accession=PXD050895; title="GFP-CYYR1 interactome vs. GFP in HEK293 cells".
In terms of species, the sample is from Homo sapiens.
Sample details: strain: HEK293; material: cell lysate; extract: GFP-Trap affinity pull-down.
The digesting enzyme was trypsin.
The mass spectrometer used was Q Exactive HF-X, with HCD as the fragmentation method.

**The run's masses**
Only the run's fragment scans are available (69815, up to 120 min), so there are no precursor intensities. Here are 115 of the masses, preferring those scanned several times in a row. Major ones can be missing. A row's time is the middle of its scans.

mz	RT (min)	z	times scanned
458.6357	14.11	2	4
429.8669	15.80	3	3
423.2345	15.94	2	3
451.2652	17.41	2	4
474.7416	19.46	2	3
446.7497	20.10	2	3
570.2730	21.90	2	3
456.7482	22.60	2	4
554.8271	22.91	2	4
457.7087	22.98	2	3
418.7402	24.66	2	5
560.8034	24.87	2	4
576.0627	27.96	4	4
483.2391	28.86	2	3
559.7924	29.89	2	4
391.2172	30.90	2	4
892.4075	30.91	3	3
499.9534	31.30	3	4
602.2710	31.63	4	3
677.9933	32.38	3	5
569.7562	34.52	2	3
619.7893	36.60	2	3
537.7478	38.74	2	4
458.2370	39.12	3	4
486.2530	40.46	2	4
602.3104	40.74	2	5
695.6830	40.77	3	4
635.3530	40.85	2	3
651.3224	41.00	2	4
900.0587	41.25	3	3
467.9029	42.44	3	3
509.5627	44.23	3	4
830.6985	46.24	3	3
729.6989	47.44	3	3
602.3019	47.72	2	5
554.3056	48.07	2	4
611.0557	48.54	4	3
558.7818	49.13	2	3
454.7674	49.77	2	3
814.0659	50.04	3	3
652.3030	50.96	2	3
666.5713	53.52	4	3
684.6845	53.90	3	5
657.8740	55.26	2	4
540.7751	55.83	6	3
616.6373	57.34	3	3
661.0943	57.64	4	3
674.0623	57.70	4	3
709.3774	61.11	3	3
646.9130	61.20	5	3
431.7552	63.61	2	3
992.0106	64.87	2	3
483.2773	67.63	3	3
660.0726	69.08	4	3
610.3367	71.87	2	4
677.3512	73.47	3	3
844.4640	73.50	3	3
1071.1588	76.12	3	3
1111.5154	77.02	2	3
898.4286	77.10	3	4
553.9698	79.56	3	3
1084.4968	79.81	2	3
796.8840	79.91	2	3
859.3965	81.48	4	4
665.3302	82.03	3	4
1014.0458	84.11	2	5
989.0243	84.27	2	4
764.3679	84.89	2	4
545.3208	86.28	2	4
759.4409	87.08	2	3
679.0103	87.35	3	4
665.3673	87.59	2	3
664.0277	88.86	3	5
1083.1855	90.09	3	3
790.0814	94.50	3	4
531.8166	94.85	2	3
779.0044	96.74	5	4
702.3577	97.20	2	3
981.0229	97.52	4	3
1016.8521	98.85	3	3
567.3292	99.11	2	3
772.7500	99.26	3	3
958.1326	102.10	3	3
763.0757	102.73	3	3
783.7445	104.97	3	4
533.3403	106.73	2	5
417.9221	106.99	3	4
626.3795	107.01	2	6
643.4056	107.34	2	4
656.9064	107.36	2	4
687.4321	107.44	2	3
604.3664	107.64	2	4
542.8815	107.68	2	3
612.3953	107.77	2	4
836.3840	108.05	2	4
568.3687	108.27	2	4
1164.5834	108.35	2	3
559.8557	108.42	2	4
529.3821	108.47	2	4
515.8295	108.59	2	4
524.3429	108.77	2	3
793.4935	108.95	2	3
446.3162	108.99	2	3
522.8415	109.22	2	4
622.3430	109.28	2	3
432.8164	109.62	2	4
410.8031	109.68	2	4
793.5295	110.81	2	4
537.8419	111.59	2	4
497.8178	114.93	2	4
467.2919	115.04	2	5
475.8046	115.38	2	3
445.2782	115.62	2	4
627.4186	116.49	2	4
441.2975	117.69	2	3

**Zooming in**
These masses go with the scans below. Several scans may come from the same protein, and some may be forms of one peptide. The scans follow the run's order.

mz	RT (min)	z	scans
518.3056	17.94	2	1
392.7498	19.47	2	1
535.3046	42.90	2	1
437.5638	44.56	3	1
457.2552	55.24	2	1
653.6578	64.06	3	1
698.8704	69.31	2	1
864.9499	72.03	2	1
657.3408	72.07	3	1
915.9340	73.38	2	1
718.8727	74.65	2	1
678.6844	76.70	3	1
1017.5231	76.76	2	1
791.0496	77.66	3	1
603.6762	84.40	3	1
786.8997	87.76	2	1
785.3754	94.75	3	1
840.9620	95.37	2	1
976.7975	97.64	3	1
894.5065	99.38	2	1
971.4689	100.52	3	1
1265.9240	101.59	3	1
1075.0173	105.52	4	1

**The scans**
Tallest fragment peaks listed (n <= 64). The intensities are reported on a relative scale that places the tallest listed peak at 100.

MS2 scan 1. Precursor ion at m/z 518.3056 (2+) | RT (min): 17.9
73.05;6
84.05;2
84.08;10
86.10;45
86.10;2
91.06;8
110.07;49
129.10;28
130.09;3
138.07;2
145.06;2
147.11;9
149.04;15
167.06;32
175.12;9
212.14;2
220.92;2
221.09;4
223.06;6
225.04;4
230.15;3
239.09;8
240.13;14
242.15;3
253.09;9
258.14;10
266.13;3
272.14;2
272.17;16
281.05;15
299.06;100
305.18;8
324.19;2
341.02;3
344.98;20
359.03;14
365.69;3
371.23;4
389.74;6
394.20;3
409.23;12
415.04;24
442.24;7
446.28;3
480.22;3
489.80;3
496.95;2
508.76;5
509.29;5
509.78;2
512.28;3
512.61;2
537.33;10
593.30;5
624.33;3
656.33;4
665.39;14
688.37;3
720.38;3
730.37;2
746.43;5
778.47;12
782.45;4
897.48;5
Assignment: GSILQKHPR (99%)
From: Translation initiation factor eIF2B subunit gamma (EIF2B3, Q9NR50)
Peak assignments: 110.07: Imm-H; 86.10: Imm-L/I; 272.17: y2; 665.39: y5; 240.13: b3-18; 778.47: y6; 409.23: y3; 537.33: y4; 258.14: b3; 84.08: Imm-K-17; 175.12: y1; 389.74: y6^2; 746.43: b7-18; 371.23: b4; 446.28: y7^2; 230.15: a3; 489.80: y8^2; 145.06: b2; 84.05: Imm-Q-17

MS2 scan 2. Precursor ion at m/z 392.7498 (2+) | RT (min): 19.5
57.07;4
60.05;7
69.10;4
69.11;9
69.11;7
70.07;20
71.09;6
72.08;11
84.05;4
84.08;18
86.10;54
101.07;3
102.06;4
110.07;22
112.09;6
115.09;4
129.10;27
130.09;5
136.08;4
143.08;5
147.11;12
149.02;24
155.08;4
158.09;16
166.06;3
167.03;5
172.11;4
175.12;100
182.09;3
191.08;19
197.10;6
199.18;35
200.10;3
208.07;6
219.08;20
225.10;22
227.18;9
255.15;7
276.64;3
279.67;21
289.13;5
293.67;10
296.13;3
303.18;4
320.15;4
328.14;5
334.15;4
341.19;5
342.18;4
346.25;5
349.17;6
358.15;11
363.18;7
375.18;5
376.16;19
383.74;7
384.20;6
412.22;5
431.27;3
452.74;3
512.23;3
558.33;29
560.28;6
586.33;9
Assignment: LLPDKAK (45%)
From: Putative E3 ubiquitin-protein ligase UBR7 (UBR7, Q8N806), if the peptide is right
Peak assignments: 86.10: Imm-L/I; 199.18: a2; 558.33: y5; 129.10: y1-18; 279.67: y5^2; 70.07: Imm-P; 84.08: Imm-K-17; 147.11: y1; 227.18: b2; 383.74: precursor-18^2; 130.09: y1-17; 346.25: y3; 412.22: int. PDKA

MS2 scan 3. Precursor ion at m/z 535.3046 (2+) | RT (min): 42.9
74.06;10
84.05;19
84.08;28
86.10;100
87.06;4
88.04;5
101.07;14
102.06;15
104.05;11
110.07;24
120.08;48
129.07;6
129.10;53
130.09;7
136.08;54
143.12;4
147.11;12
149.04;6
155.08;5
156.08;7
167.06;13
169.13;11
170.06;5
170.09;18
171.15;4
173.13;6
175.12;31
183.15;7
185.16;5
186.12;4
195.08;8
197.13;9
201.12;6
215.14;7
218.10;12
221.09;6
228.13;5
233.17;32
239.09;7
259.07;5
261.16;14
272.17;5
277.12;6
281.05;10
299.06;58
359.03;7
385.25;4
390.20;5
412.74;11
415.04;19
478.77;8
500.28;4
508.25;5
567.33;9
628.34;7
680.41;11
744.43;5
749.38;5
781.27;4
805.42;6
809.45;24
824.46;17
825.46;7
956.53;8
Assignment: LFELYTKR (98%)
From: Putative E3 ubiquitin-protein ligase UBR7 (UBR7, Q8N806)
Peak assignments: 86.10: Imm-L/I; 136.08: Imm-Y; 120.08: Imm-F; 233.17: a2; 175.12: y1; 84.08: Imm-K-17; 809.45: y6; 84.05: Imm-E-18; 102.06: Imm-E; 261.16: b2; 680.41: y5; 74.06: Imm-T; 567.33: y4; 478.77: y7^2; 956.53: y7; 390.20: b3; 749.38: b6-18

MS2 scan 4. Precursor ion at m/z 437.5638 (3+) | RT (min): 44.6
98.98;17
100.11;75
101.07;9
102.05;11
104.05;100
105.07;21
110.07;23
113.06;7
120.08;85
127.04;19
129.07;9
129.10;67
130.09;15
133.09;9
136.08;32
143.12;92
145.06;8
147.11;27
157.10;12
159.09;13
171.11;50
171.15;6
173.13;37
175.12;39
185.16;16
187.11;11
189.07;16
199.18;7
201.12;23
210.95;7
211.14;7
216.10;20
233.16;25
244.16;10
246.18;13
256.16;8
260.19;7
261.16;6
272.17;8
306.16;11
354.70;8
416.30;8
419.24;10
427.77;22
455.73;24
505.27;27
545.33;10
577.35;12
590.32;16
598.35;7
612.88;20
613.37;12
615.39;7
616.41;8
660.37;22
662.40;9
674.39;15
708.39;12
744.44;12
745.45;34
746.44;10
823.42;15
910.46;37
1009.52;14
Assignment: MGIVSDYEKIR (99%)
From: Ubiquitin-like modifier-activating enzyme 5 (UBA5, Q9GZZ9)
Peak assignments: 104.05: Imm-M; 175.12: y1; 910.46: y7; 136.08: Imm-Y; 505.27: y8^2; 455.73: y7^2; 189.07: b2; 590.32: y10^2; 823.42: y6; 1009.52: y8; 708.39: y5; 102.05: Imm-E; 545.33: y4; 354.70: y5^2; 416.30: y3

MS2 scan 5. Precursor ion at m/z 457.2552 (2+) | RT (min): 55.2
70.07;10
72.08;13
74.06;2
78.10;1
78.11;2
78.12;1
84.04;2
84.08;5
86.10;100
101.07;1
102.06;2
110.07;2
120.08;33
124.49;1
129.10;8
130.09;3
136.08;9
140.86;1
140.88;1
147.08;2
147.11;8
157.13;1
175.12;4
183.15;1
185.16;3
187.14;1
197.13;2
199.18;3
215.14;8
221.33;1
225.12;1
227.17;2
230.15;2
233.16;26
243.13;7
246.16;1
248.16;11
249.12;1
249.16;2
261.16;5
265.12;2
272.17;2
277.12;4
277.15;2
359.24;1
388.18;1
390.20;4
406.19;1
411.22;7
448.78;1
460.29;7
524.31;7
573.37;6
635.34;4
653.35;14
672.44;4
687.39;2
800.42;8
Compared with scan 3, the neutral mass is about 156.10 Da lighter. Shared peaks include that scan's b2 and b3. Moved by the same mass: scan 3's y4 to 411.22 (y3 here), y5 to 524.31 (y4 here), y6 to 653.35 (y5 here), y7 to 800.42 (y6 here).
Assignment: LFELYTK (99%)
From: Putative E3 ubiquitin-protein ligase UBR7 (UBR7, Q8N806)
Peak assignments: 86.10: Imm-L/I; 120.08: Imm-F; 233.16: a2; 653.35: y5; 248.16: y2; 136.08: Imm-Y; 147.11: y1; 129.10: y1-18; 800.42: y6; 411.22: y3; 524.31: y4; 261.16: b2; 84.08: Imm-K-17; 277.12: int. FE; 390.20: b3; 635.34: y5-18; 130.09: y1-17; 249.16: int. LY-28; 230.15: y2-18; 84.04: Imm-E-18; 265.12: int. YT; 102.06: Imm-E; 74.06: Imm-T; 277.15: int. LY; 249.12: int. FE-28; 388.18: int. ELY-18; 406.19: int. ELY
Probably mixed in: ELVITIAR [z=2] - 175.12: y1; 243.13: b2; 246.16: y2; 359.24: y3; 460.29: y4; 573.37: y5; 672.44: y6

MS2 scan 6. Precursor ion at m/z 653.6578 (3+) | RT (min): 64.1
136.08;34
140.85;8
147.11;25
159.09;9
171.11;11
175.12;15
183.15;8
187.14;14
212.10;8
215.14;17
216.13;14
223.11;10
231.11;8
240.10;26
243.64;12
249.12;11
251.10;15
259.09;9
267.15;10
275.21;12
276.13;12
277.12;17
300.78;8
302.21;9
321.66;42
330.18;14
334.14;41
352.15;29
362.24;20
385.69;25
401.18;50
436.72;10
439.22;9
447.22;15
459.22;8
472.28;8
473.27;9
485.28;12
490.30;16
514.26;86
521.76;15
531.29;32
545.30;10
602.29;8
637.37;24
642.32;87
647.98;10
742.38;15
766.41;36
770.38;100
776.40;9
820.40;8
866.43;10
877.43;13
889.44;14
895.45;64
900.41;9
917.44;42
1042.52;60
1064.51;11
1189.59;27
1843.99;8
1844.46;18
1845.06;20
Assignment: REDIQQFFEEFQSKK (99%)
From: Putative E3 ubiquitin-protein ligase UBR7 (UBR7, Q8N806)
Peak assignments: 770.38: b6; 642.32: b5; 514.26: b4; 895.45: y7; 1042.52: y8; 401.18: b3; 321.66: b5^2; 917.44: b7; 766.41: y6; 1189.59: y9; 147.11: y1; 385.69: b6^2; 637.37: y5; 362.24: y3; 277.12: int. FE; 490.30: y4; 742.38: a6; 521.76: y8^2; 216.13: int. SK; 877.43: y7-18; 275.21: y2; 276.13: int. QF; 1064.51: b8; 249.12: b4-17^2; 647.98: precursor-17^3; 439.22: y7-18^2; 900.41: b7-17; 473.27: y4-17; 259.09: int. EE; 472.28: y4-18; 459.22: b7^2

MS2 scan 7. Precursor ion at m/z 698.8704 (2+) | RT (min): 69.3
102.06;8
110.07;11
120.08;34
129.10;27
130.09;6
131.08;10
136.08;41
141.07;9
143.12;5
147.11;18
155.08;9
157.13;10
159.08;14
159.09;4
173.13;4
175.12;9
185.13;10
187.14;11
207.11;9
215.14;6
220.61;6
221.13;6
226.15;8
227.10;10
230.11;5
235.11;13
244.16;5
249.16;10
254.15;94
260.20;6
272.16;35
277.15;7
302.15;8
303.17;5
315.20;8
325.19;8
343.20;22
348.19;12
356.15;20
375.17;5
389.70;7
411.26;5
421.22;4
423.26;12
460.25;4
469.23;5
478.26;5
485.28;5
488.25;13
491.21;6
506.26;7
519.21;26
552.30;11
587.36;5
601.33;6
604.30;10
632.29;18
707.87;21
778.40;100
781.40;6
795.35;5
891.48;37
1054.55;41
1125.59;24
Assignment: GTLAYLPEEYIK (99%)
From: Interleukin-1 receptor-associated kinase 1 (IRAK1, P51617)
Peak assignments: 778.40: y6; 254.15: b3-18; 136.08: Imm-Y; 1054.55: y8; 891.48: y7; 272.16: b3; 129.10: y1-18; 519.21: int. PEEY; 1125.59: y9; 343.20: b4; 356.15: int. PEE; 632.29: int. PEEYI; 147.11: y1; 159.08: b2; 235.11: int. AY; 488.25: b5-18; 348.19: int. LAY; 423.26: y3; 552.30: y4; 187.14: int. TL-28; 131.08: a2; 185.13: int. LA; 157.13: int. LA-28; 227.10: int. PE; 249.16: int. YL-28; 141.07: b2-18; 207.11: int. AY-28; 102.06: Imm-E; 325.19: b4-18; 315.20: a4; 506.26: b5; 277.15: int. YL; 389.70: y6^2; 260.20: y2; 215.14: int. TL; 130.09: y1-17; 601.33: b6-18; 478.26: a5; 244.16: a3; 469.23: int. LPEE

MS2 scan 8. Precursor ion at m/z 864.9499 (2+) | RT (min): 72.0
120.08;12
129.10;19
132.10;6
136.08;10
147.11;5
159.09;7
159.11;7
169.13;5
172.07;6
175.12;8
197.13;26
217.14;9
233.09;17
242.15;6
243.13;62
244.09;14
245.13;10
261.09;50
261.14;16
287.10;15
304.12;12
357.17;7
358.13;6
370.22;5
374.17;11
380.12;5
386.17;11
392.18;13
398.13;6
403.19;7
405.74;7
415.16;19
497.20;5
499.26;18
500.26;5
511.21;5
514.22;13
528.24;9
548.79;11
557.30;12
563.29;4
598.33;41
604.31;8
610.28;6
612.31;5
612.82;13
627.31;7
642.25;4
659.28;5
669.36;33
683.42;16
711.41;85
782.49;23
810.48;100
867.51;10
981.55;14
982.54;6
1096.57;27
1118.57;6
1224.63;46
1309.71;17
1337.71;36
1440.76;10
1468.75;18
Assignment: RVNEVIVGNDQLMEI (99%)
From: Translation initiation factor eIF2B subunit gamma (EIF2B3, Q9NR50)
Peak assignments: 810.48: b7; 711.41: b6; 243.13: y2-18; 261.09: int. ME; 1224.63: b11; 598.33: b5; 1337.71: b12; 669.36: b12^2; 1096.57: b10; 782.49: a7; 415.16: int. GNDQ; 499.26: b4; 1468.75: b13; 1309.71: a12; 233.09: int. ME-28; 261.14: y2; 683.42: a6; 287.10: int. GND; 981.55: b9; 244.09: int. NE; 392.18: y3; 612.82: b11^2; 386.17: int. VGND; 548.79: b10^2; 374.17: y3-18; 1440.76: a13; 245.13: int. LM; 867.51: b8; 217.14: int. LM-28; 604.31: b11-17^2; 405.74: b7^2; 357.17: int. DQL; 172.07: int. GN; 358.13: int. NDQ; 132.10: y1; 242.15: int. QL; 370.22: b3

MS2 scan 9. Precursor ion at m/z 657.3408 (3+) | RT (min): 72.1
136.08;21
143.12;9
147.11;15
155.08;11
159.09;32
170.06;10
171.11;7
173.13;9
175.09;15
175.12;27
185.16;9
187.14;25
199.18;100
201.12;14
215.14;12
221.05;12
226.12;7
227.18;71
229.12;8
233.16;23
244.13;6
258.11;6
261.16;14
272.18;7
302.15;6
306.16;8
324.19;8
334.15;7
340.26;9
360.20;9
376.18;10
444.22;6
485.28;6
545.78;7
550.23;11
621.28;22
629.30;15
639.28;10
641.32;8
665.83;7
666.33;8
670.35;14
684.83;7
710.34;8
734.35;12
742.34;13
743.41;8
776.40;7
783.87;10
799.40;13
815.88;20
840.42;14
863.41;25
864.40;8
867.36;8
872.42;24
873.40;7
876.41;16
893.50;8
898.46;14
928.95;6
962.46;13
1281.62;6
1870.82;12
Assignment: LLLFDYDKVELANM[+15.9949]NR (99%)
From: Ubiquitin-like modifier-activating enzyme 5 (UBA5, Q9GZZ9)
Peak assignments: 199.18: a2; 227.18: b2; 175.12: y1; 863.41: y7; 872.42: y14^2; 233.16: int. LF-28; 621.28: y5; 136.08: Imm-Y; 815.88: y13^2; 840.42: y14-64^2; 898.46: b15^2; 201.12: int. VE-28; 261.16: int. LF; 962.46: y8; 799.40: y7-64; 742.34: y12^2; 734.35: y6; 550.23: y4; 376.18: int. LFD; 783.87: y13-64^2; 340.26: b3; 710.34: y12-64^2; 229.12: int. VE; 684.83: y11^2; 545.78: y9^2; 928.95: y15^2; 244.13: int. DK

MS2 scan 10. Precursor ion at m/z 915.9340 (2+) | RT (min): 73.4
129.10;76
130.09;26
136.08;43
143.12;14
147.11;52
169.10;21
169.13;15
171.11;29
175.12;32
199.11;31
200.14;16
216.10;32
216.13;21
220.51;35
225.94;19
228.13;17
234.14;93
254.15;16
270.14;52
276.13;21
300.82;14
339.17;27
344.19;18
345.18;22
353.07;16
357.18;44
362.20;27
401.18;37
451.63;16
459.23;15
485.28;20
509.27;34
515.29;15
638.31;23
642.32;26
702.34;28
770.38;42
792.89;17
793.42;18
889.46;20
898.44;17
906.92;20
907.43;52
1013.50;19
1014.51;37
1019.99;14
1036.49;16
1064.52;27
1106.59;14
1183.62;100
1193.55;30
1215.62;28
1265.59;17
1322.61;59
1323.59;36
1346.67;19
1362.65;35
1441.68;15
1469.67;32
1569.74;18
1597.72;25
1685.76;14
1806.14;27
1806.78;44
Against scan 6, this peptide measures about 128.10 Da lighter. Shared peaks include that scan's b3, b5, b6, b7^2, b8 and y1. Moved by the same mass: scan 6's y3 to 234.14 (y2 here), y4 to 362.20 (y3 here), y5 to 509.27 (y4 here), y6 to 638.31 (y5 here).
Assignment: REDIQQFFEEFQSK (99%)
From: Putative E3 ubiquitin-protein ligase UBR7 (UBR7, Q8N806)
Peak assignments: 234.14: y2; 129.10: y1-18; 1322.61: b10; 907.43: precursor-17^2; 147.11: y1; 357.18: int. DIQ; 770.38: b6; 401.18: b3; 509.27: y4; 1469.67: b11; 1193.55: b9; 1064.52: b8; 362.20: y3; 130.09: y1-17; 642.32: b5; 1597.72: b12; 638.31: y5; 345.18: y3-17; 216.13: y2-18; 906.92: precursor-18^2; 344.19: y3-18; 1569.74: a12; 1441.68: a11; 459.23: b7^2

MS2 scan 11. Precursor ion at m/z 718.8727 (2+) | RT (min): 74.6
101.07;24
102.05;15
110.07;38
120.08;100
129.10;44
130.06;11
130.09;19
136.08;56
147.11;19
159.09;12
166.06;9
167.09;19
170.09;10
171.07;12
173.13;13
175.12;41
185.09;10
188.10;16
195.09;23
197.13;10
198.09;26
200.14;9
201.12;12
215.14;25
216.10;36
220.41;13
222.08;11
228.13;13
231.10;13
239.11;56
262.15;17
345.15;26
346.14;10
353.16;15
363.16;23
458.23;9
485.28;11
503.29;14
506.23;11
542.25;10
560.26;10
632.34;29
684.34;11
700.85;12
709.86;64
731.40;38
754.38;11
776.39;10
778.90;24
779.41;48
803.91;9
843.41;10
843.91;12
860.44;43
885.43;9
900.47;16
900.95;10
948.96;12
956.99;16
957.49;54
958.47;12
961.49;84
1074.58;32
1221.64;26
Assignment: QSFLTEVEQLSR (99%)
From: Interleukin-1 receptor-associated kinase 1 (IRAK1, P51617)
Peak assignments: 120.08: Imm-F; 961.49: y8; 709.86: precursor-18^2; 860.44: y7; 175.12: y1; 731.40: y6; 216.10: b2; 1074.58: y9; 632.34: y5; 345.15: b3-18; 1221.64: y10; 198.09: b2-18; 215.14: int. LT; 101.07: a1; 363.16: b3; 262.15: y2; 188.10: a2; 102.05: Imm-E; 503.29: y4; 173.13: int. LS-28; 231.10: int. TE; 201.12: int. LS; 485.28: y4-18; 843.41: y7-17; 346.14: b3-17; 197.13: int. LT-18; 458.23: b4-18

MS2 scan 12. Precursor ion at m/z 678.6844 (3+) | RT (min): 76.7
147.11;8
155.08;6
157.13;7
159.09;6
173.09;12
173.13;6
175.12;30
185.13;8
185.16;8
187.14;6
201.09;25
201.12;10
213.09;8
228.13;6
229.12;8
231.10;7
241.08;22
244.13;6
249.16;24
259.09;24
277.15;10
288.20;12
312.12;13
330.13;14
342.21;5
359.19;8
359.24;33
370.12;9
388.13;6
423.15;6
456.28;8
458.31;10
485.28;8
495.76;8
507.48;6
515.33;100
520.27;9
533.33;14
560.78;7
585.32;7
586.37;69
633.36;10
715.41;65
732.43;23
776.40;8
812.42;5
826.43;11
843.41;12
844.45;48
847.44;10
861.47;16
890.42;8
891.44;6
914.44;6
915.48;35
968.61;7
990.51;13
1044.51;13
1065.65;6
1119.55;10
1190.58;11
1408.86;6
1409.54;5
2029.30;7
Assignment: YLKDLVEEEAEEAGVALR (99%)
From: Interleukin-1 receptor-associated kinase 1 (IRAK1, P51617)
Peak assignments: 515.33: y5; 586.37: y6; 715.41: y7; 844.45: y8; 915.48: y9; 359.24: y3; 175.12: y1; 201.09: int. EA; 249.16: a2; 259.09: int. EE; 732.43: b6; 241.08: int. EE-18; 861.47: b7; 330.13: int. EEA; 990.51: b8; 1044.51: y10; 312.12: int. EEA-18; 173.09: int. EA-28; 288.20: y2; 1190.58: b10; 826.43: y8-18; 201.12: int. DL-28; 458.31: y4; 277.15: b2; 633.36: b5; 1119.55: b9; 520.27: b4; 370.12: int. EEE-18; 495.76: b8^2; 229.12: int. DL; 456.28: int. KDLV; 185.13: int. AL; 157.13: int. AL-28; 231.10: int. EE-28; 228.13: int. AGV; 388.13: int. EEE; 244.13: int. KD; 342.21: y3-17

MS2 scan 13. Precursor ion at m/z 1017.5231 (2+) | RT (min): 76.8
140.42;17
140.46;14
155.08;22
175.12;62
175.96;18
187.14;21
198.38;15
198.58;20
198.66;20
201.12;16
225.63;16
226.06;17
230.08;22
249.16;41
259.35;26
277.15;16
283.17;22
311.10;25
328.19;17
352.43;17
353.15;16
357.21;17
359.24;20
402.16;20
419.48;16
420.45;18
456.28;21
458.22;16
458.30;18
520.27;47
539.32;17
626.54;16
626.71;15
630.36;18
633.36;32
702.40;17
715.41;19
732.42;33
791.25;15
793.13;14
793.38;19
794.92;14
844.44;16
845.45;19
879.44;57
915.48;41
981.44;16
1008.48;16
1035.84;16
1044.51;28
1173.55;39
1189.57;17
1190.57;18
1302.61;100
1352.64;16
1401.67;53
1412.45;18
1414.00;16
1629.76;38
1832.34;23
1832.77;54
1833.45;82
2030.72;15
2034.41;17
The same neutral mass as scan 12, in a different charge state and at about the same time. Shared peaks include that scan's b10, y1, y3, y4, y7, y8, y9 and y10.
Assignment: YLKDLVEEEAEEAGVALR (99%)
From: Interleukin-1 receptor-associated kinase 1 (IRAK1, P51617)
Peak assignments: 1302.61: y12; 175.12: y1; 879.44: y16^2; 1401.67: y13; 520.27: b4; 249.16: a2; 915.48: y9; 1173.55: y11; 1629.76: y15; 732.42: b6; 633.36: b5; 1044.51: y10; 456.28: int. KDLV; 359.24: y3; 715.41: y7; 1190.57: b10; 458.30: y4; 328.19: int. DLV; 357.21: int. LKD; 844.44: y8; 277.15: b2; 1008.48: precursor-18^2

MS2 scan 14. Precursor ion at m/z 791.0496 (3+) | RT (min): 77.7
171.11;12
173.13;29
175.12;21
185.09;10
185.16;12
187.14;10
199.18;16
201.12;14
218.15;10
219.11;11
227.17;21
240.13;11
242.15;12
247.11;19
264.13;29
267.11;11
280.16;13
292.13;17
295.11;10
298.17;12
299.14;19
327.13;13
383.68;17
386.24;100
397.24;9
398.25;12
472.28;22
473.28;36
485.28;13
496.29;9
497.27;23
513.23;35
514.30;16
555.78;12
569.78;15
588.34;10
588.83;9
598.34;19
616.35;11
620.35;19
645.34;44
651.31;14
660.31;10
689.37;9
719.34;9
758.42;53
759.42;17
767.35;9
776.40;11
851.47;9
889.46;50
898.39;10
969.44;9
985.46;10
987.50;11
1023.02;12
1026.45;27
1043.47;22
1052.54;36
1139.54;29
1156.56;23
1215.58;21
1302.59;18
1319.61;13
Assignment: QYVGAAHGMAGIYYMLMQPAAK (90%)
From: LanC-like protein 2 (LANCL2, Q9NS86)
Peak assignments: 386.24: y4; 758.42: y7; 889.46: y8; 645.34: y6; 1052.54: y9; 513.23: b11-18^2; 1139.54: b12-17; 264.13: a2; 1026.45: b11-17; 1156.56: b12; 497.27: y5-17; 1043.47: b11; 1215.58: y10; 299.14: int. YY-28; 1302.59: b13-17; 383.68: b8-18^2; 292.13: b2; 514.30: y5; 569.78: b12-18^2; 201.12: y2-17; 651.31: b13-18^2; 327.13: int. YY; 1319.61: b13; 242.15: int. AGI; 171.11: int. GI; 240.13: int. PAA; 267.11: int. YM-28; 295.11: int. YM; 218.15: y2; 898.39: b9-17; 660.31: b13^2; 767.35: b8-17; 969.44: b10-17

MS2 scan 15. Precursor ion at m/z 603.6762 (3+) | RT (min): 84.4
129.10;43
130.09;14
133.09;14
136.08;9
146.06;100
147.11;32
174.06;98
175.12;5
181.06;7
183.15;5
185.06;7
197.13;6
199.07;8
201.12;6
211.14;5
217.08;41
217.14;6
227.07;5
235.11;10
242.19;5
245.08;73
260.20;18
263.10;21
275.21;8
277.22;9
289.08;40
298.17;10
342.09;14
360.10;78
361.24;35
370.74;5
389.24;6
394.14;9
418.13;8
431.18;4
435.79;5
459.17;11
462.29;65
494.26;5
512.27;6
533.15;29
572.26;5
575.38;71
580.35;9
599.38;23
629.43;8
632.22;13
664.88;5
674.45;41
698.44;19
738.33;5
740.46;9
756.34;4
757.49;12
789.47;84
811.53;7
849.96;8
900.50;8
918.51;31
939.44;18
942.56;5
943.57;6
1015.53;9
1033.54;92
Assignment: [-17.0265]-QIKQVEDDIQQLLKK (90%)
From: 26S proteasome regulatory subunit 7 (PSMC2, P35998)
Peak assignments: 129.10: y1-18; 147.11: y1; 939.44: b8; 130.09: y1-17; 757.49: y6; 580.35: b5; 740.46: y6-17; 275.21: y2; 629.43: y5; 197.13: a2; 370.74: y6-17^2; 435.79: y7^2; 664.88: y11^2

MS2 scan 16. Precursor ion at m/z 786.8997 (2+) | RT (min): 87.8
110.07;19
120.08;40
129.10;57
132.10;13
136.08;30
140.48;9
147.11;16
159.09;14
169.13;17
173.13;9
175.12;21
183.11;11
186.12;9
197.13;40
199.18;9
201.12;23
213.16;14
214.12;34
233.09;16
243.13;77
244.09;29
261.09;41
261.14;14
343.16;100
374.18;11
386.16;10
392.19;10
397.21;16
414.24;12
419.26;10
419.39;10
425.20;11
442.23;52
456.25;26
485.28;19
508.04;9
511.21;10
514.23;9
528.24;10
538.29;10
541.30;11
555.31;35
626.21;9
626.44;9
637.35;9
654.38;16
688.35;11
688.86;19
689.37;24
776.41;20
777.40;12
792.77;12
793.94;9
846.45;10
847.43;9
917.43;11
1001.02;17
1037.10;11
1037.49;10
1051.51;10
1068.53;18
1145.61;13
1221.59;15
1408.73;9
Relative to scan 8, the neutral mass is about 156.10 Da lighter. The peaks in common include that scan's y1, y2 and y3. Moved by the same mass: scan 8's b3 to 214.12 (b2 here), b4 to 343.16 (b3 here), b5 to 442.23 (b4 here), b6 to 555.31 (b5 here), b7 to 654.38 (b6 here).
Assignment: VNEVIVGNDQLMEI (98%)
From: Translation initiation factor eIF2B subunit gamma (EIF2B3, Q9NR50)
Peak assignments: 343.16: b3; 243.13: y2-18; 442.23: b4; 555.31: b5; 214.12: b2; 456.25: int. NEVI; 1068.53: b10; 654.38: b6; 261.14: y2; 132.10: y1; 414.24: a4; 374.18: y3-18; 425.20: b4-17; 1051.51: b10-17; 386.16: int. VGND; 392.19: y3; 538.29: b5-17; 637.35: b6-17; 186.12: a2

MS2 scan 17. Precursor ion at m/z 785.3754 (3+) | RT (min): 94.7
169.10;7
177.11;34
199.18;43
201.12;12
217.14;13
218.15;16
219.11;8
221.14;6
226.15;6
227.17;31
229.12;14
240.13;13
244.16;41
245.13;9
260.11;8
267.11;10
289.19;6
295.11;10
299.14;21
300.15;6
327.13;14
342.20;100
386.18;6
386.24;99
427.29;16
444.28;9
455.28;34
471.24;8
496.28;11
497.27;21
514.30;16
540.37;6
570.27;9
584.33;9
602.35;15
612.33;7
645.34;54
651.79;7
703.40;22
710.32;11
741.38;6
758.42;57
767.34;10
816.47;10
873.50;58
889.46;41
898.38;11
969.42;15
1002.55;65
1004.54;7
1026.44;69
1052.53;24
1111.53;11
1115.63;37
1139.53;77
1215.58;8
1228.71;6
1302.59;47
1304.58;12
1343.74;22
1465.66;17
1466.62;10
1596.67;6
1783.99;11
Against scan 14, this peptide measures about 17.02 Da lighter. Shared peaks include scan 14's y2, y4, y5, y6, y7, y8, y9 and y10. Shifted by that mass, divided by the ion's charge: that scan's b11 to 1026.44, b12 to 1139.53, b13 to 1302.59, b13^2 to 651.79.
Assignment: [-17.0265]-QYVGAAHGMAGIYYMLMQPAAK (99%)
From: LanC-like protein 2 (LANCL2, Q9NS86)
Peak assignments: 386.24: y4; 1139.53: b12; 1026.44: b11; 758.42: y7; 645.34: y6; 1302.59: b13; 889.46: y8; 1052.53: y9; 497.27: y5-17; 299.14: int. YY-28; 1465.66: b14; 218.15: y2; 514.30: y5; 969.42: b10; 327.13: int. YY; 217.14: int. ML-28; 240.13: int. PAA; 201.12: y2-17; 898.38: b9; 710.32: b7; 1111.53: a12; 267.11: int. YM-28; 295.11: int. YM; 767.34: b8; 245.13: int. ML; 570.27: b12^2; 1215.58: y10; 260.11: int. MQ; 651.79: b13^2; 169.10: int. PA; 289.19: y3; 1596.67: b15

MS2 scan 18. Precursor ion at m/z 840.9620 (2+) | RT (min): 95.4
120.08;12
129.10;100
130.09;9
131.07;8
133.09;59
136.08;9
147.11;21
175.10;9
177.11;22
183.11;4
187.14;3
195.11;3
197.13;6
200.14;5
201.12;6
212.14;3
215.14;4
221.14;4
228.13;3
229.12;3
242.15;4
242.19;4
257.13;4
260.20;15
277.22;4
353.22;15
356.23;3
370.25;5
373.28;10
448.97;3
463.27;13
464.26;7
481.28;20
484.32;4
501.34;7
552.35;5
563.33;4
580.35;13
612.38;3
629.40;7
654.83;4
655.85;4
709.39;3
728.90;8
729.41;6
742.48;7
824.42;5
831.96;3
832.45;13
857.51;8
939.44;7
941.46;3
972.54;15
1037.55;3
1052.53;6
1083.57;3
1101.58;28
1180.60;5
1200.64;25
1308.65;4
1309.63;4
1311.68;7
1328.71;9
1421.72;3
Against scan 15, the neutral mass is about 128.10 Da lighter. Shared peaks include scan 15's b5, b8 and y1. Moved by the same mass: that scan's y5 to 501.34 (y4 here), y6 to 629.40 (y5 here).
Assignment: [-17.0265]-QIKQVEDDIQQLLK (99%)
From: 26S proteasome regulatory subunit 7 (PSMC2, P35998)
Peak assignments: 129.10: y1-18; 1101.58: y9; 1200.64: y10; 147.11: y1; 481.28: b4; 260.20: y2; 972.54: y8; 353.22: b3; 832.45: precursor-17^2; 463.27: b4-18; 580.35: b5; 373.28: y3; 130.09: y1-17; 1328.71: y11; 857.51: y7; 728.90: y12^2; 629.40: y5; 939.44: b8; 501.34: y4; 742.48: y6; 464.26: b4-17; 1311.68: y11-17; 197.13: a2; 201.12: int. VE-28; 1052.53: b9; 552.35: a5; 370.25: int. IKQ; 824.42: b7; 200.14: int. QV-28; 1180.60: b10; 1308.65: b11; 654.83: b11^2; 257.13: int. QQ; 242.19: y2-18; 242.15: int. IQ; 655.85: y11-18^2; 484.32: y4-17; 563.33: b5-17; 1083.57: y9-18; 228.13: int. QV; 1421.72: b12; 229.12: int. VE; 612.38: y5-17; 709.39: b6; 356.23: int. KQV; 831.96: precursor-18^2

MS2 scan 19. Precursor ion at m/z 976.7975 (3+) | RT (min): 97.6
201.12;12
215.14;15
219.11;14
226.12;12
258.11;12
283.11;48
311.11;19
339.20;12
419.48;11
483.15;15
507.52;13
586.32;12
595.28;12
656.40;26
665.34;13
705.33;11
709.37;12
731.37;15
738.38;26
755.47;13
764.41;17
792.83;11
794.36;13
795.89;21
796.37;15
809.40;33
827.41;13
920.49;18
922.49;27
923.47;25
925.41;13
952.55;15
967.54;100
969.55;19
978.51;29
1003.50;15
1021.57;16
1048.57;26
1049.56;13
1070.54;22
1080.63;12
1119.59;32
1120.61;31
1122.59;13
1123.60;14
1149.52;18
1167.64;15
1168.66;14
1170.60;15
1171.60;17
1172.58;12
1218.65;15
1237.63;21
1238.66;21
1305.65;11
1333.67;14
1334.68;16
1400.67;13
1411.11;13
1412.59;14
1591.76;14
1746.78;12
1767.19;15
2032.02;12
Assignment: M[+15.9949]YGDLDVLFLTDEYDTVLAYENKGK (90%)
From: Putative E3 ubiquitin-protein ligase UBR7 (UBR7, Q8N806)
Peak assignments: 283.11: a2; 809.40: y7; 922.49: y8; 738.38: y6; 1237.63: y11; 311.11: b2; 1021.57: y9; 483.15: b4; 1003.50: y17^2

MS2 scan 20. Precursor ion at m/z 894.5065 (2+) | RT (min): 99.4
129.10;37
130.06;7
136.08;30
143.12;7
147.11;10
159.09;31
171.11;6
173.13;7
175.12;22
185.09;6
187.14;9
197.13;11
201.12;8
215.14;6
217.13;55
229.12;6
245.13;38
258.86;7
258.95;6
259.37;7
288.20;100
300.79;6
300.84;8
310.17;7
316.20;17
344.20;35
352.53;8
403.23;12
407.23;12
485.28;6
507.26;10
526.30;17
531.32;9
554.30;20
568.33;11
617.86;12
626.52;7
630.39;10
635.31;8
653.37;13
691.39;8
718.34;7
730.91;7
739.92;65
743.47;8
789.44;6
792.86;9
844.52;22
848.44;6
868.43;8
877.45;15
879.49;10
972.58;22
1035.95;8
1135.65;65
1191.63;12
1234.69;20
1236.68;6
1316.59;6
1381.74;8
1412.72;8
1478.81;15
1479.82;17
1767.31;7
Assignment: [-17.0265]-QVVPFVYQTIVKDIR (99%)
From: 5'-3' exoribonuclease 1 (XRN1, Q8IZH2)
Peak assignments: 288.20: y2; 739.92: y12^2; 1135.65: y9; 217.13: int. PF-28; 245.13: int. PF; 344.20: int. VPF; 136.08: Imm-Y; 175.12: y1; 972.58: y8; 844.52: y7; 554.30: b5; 526.30: a5; 1479.82: y12 iso1; 1478.81: y12; 653.37: b6; 407.23: b4; 617.86: y10^2; 403.23: y3; 197.13: int. VP; 568.33: y9^2; 507.26: int. PFVY; 630.39: y5; 531.32: y4; 187.14: int. TI-28; 743.47: y6; 201.12: int. DI-28; 635.31: int. PFVYQ; 691.39: y11^2; 730.91: y12-18^2; 310.17: b3; 215.14: int. TI; 789.44: y13^2; 229.12: int. DI

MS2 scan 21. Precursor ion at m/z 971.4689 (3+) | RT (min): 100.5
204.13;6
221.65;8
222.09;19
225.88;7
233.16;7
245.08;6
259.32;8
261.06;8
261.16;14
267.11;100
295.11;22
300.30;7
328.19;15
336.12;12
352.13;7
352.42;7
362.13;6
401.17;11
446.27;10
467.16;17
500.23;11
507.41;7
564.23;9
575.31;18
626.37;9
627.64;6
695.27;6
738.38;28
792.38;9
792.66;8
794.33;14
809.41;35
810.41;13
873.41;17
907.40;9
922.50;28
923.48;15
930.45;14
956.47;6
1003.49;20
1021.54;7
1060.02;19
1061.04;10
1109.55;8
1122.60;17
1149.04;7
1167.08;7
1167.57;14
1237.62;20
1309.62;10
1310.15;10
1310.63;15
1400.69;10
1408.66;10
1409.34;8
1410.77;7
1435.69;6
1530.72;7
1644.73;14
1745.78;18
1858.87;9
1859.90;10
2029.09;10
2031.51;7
Compared with scan 19, this peptide measures about 15.99 Da lighter. Recurring here: scan 19's y6, y7, y8, y11 and y17^2. Moved by the same mass: scan 19's b4 to 467.16.
Assignment: MYGDLDVLFLTDEYDTVLAYENKGK (99%)
From: Putative E3 ubiquitin-protein ligase UBR7 (UBR7, Q8N806)
Peak assignments: 267.11: a2; 809.41: y7; 922.50: y8; 738.38: y6; 295.11: b2; 1003.49: y17^2; 1237.62: y11; 1060.02: y18^2; 575.31: y5; 873.41: y15^2; 1122.60: y10; 467.16: b4; 328.19: int. LDV; 261.16: int. LF; 1167.57: b10; 794.33: b7; 336.12: int. YGD; 401.17: int. GDLD; 1400.69: y12; 446.27: y4; 792.38: y7-17; 1858.87: y16; 1109.55: y19^2; 352.13: b3; 233.16: int. LF-28; 1167.08: y20^2; 204.13: y2; 245.08: int. DE; 695.27: b6

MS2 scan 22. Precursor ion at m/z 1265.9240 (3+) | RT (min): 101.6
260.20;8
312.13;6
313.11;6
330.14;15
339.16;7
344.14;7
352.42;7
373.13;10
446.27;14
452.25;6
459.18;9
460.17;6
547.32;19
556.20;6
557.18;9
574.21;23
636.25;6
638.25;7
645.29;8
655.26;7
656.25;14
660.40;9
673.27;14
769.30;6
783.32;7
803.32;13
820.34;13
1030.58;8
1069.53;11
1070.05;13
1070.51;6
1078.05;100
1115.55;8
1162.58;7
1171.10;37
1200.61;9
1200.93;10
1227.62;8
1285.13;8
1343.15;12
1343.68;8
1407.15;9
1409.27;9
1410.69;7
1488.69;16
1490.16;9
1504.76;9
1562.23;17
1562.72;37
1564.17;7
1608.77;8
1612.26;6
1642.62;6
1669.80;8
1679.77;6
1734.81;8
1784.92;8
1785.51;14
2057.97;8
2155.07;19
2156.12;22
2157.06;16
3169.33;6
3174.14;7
Assignment: NSQEDVFYEDDIWPGENENGAEKVQEIITWLK (90%)
From: 5'-3' exoribonuclease 1 (XRN1, Q8IZH2)
Peak assignments: 1078.05: y19^2; 1562.72: y26^2 iso1; 1171.10: y20^2; 574.21: b5; 2155.07: y19; 547.32: y4; 1562.23: y26^2; 1488.69: y25^2; 330.14: b3; 673.27: b6; 446.27: y3; 656.25: b6-17; 820.34: b7; 803.32: b7-17; 1069.53: y19-17^2; 373.13: int. QED; 459.18: b4; 557.18: b5-17; 660.40: y5; 1407.15: y24^2; 260.20: y2; 1285.13: y22^2; 1227.62: y21^2; 1030.58: y8; 1162.58: y20-17^2; 655.26: b6-18; 344.14: int. EDV; 312.13: b3-18; 313.11: b3-17; 460.17: int. SQED; 556.20: b5-18

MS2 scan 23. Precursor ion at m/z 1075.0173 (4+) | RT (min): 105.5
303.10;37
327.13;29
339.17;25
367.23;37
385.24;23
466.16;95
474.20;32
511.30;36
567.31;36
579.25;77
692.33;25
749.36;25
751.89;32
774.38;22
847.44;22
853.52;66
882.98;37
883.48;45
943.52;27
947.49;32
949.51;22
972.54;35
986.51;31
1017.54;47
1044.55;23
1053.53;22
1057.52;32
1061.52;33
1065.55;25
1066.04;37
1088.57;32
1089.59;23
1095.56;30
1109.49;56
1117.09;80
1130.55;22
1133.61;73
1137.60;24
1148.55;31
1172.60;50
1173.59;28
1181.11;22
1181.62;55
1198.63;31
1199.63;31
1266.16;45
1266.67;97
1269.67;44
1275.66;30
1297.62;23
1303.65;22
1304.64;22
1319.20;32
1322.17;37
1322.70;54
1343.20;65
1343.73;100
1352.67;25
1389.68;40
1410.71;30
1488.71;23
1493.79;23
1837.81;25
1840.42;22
Assignment: LALYEDGALDSLQLLSSSSLPGLGLEQDRQGPEESDEFQS selected as M+3 (55%)
From: Interleukin-1 receptor-associated kinase 1 (IRAK1, P51617), if the peptide is right
Peak assignments: 1109.49: y20^2; 1389.68: b13; 1061.52: b10; 1148.55: b11; 1130.55: b11-18

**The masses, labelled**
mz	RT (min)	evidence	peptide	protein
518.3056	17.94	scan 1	GSILQKHPR	EIF2B3
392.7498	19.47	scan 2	LLPDKAK (only a guess)	UBR7, if the peptide is right
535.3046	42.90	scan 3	LFELYTKR	UBR7
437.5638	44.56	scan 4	MGIVSDYEKIR	UBA5
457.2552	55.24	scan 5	LFELYTK	UBR7
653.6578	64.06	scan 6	REDIQQFFEEFQSKK	UBR7
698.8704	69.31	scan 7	GTLAYLPEEYIK	IRAK1
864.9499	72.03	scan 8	RVNEVIVGNDQLMEI	EIF2B3
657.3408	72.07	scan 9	LLLFDYDKVELANM[+15.9949]NR	UBA5
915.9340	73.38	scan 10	REDIQQFFEEFQSK	UBR7
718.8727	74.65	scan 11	QSFLTEVEQLSR	IRAK1
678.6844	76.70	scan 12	YLKDLVEEEAEEAGVALR	IRAK1
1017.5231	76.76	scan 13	YLKDLVEEEAEEAGVALR	IRAK1
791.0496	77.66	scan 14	QYVGAAHGMAGIYYMLMQPAAK	LANCL2
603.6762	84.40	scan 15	[-17.0265]-QIKQVEDDIQQLLKK	PSMC2
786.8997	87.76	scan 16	VNEVIVGNDQLMEI	EIF2B3
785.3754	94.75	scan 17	[-17.0265]-QYVGAAHGMAGIYYMLMQPAAK	LANCL2
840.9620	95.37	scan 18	[-17.0265]-QIKQVEDDIQQLLK	PSMC2
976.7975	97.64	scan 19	M[+15.9949]YGDLDVLFLTDEYDTVLAYENKGK	UBR7
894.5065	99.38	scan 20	[-17.0265]-QVVPFVYQTIVKDIR	XRN1
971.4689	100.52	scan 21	MYGDLDVLFLTDEYDTVLAYENKGK	UBR7
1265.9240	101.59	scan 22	NSQEDVFYEDDIWPGENENGAEKVQEIITWLK	XRN1
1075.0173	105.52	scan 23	LALYEDGALDSLQLLSSSSLPGLGLEQDRQGPEESDEFQS selected as M+3 (uncertain)	IRAK1, if the peptide is right

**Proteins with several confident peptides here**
- Scans 1, 8 and 16: 3 peptides of Translation initiation factor eIF2B subunit gamma (EIF2B3, Q9NR50). These scans cover residues 184-192 and 438-452 of its 452 residues.
- Scans 3, 5, 6, 10, 19 and 21: 5 peptides of Putative E3 ubiquitin-protein ligase UBR7 (UBR7, Q8N806). These scans cover residues 88-95, 322-346 and 399-413 of its 425 residues. Scan 2 may belong here too.
- Scans 4 and 9: 2 peptides of Ubiquitin-like modifier-activating enzyme 5 (UBA5, Q9GZZ9). These scans cover residues 62-72 and 100-115 of its 404 residues.
- Scans 7, 11, 12 and 13: 3 peptides of Interleukin-1 receptor-associated kinase 1 (IRAK1, P51617). These scans cover residues 254-265, 386-397 and 433-450 of its 712 residues. Scan 23 may belong here too.
- Scans 15 and 18: 2 peptides of 26S proteasome regulatory subunit 7 (PSMC2, P35998). These scans cover residues 44-58 of its 433 residues.
- Scans 20 and 22: 2 peptides of 5'-3' exoribonuclease 1 (XRN1, Q8IZH2). These scans cover residues 823-837 and 1004-1035 of its 1706 residues.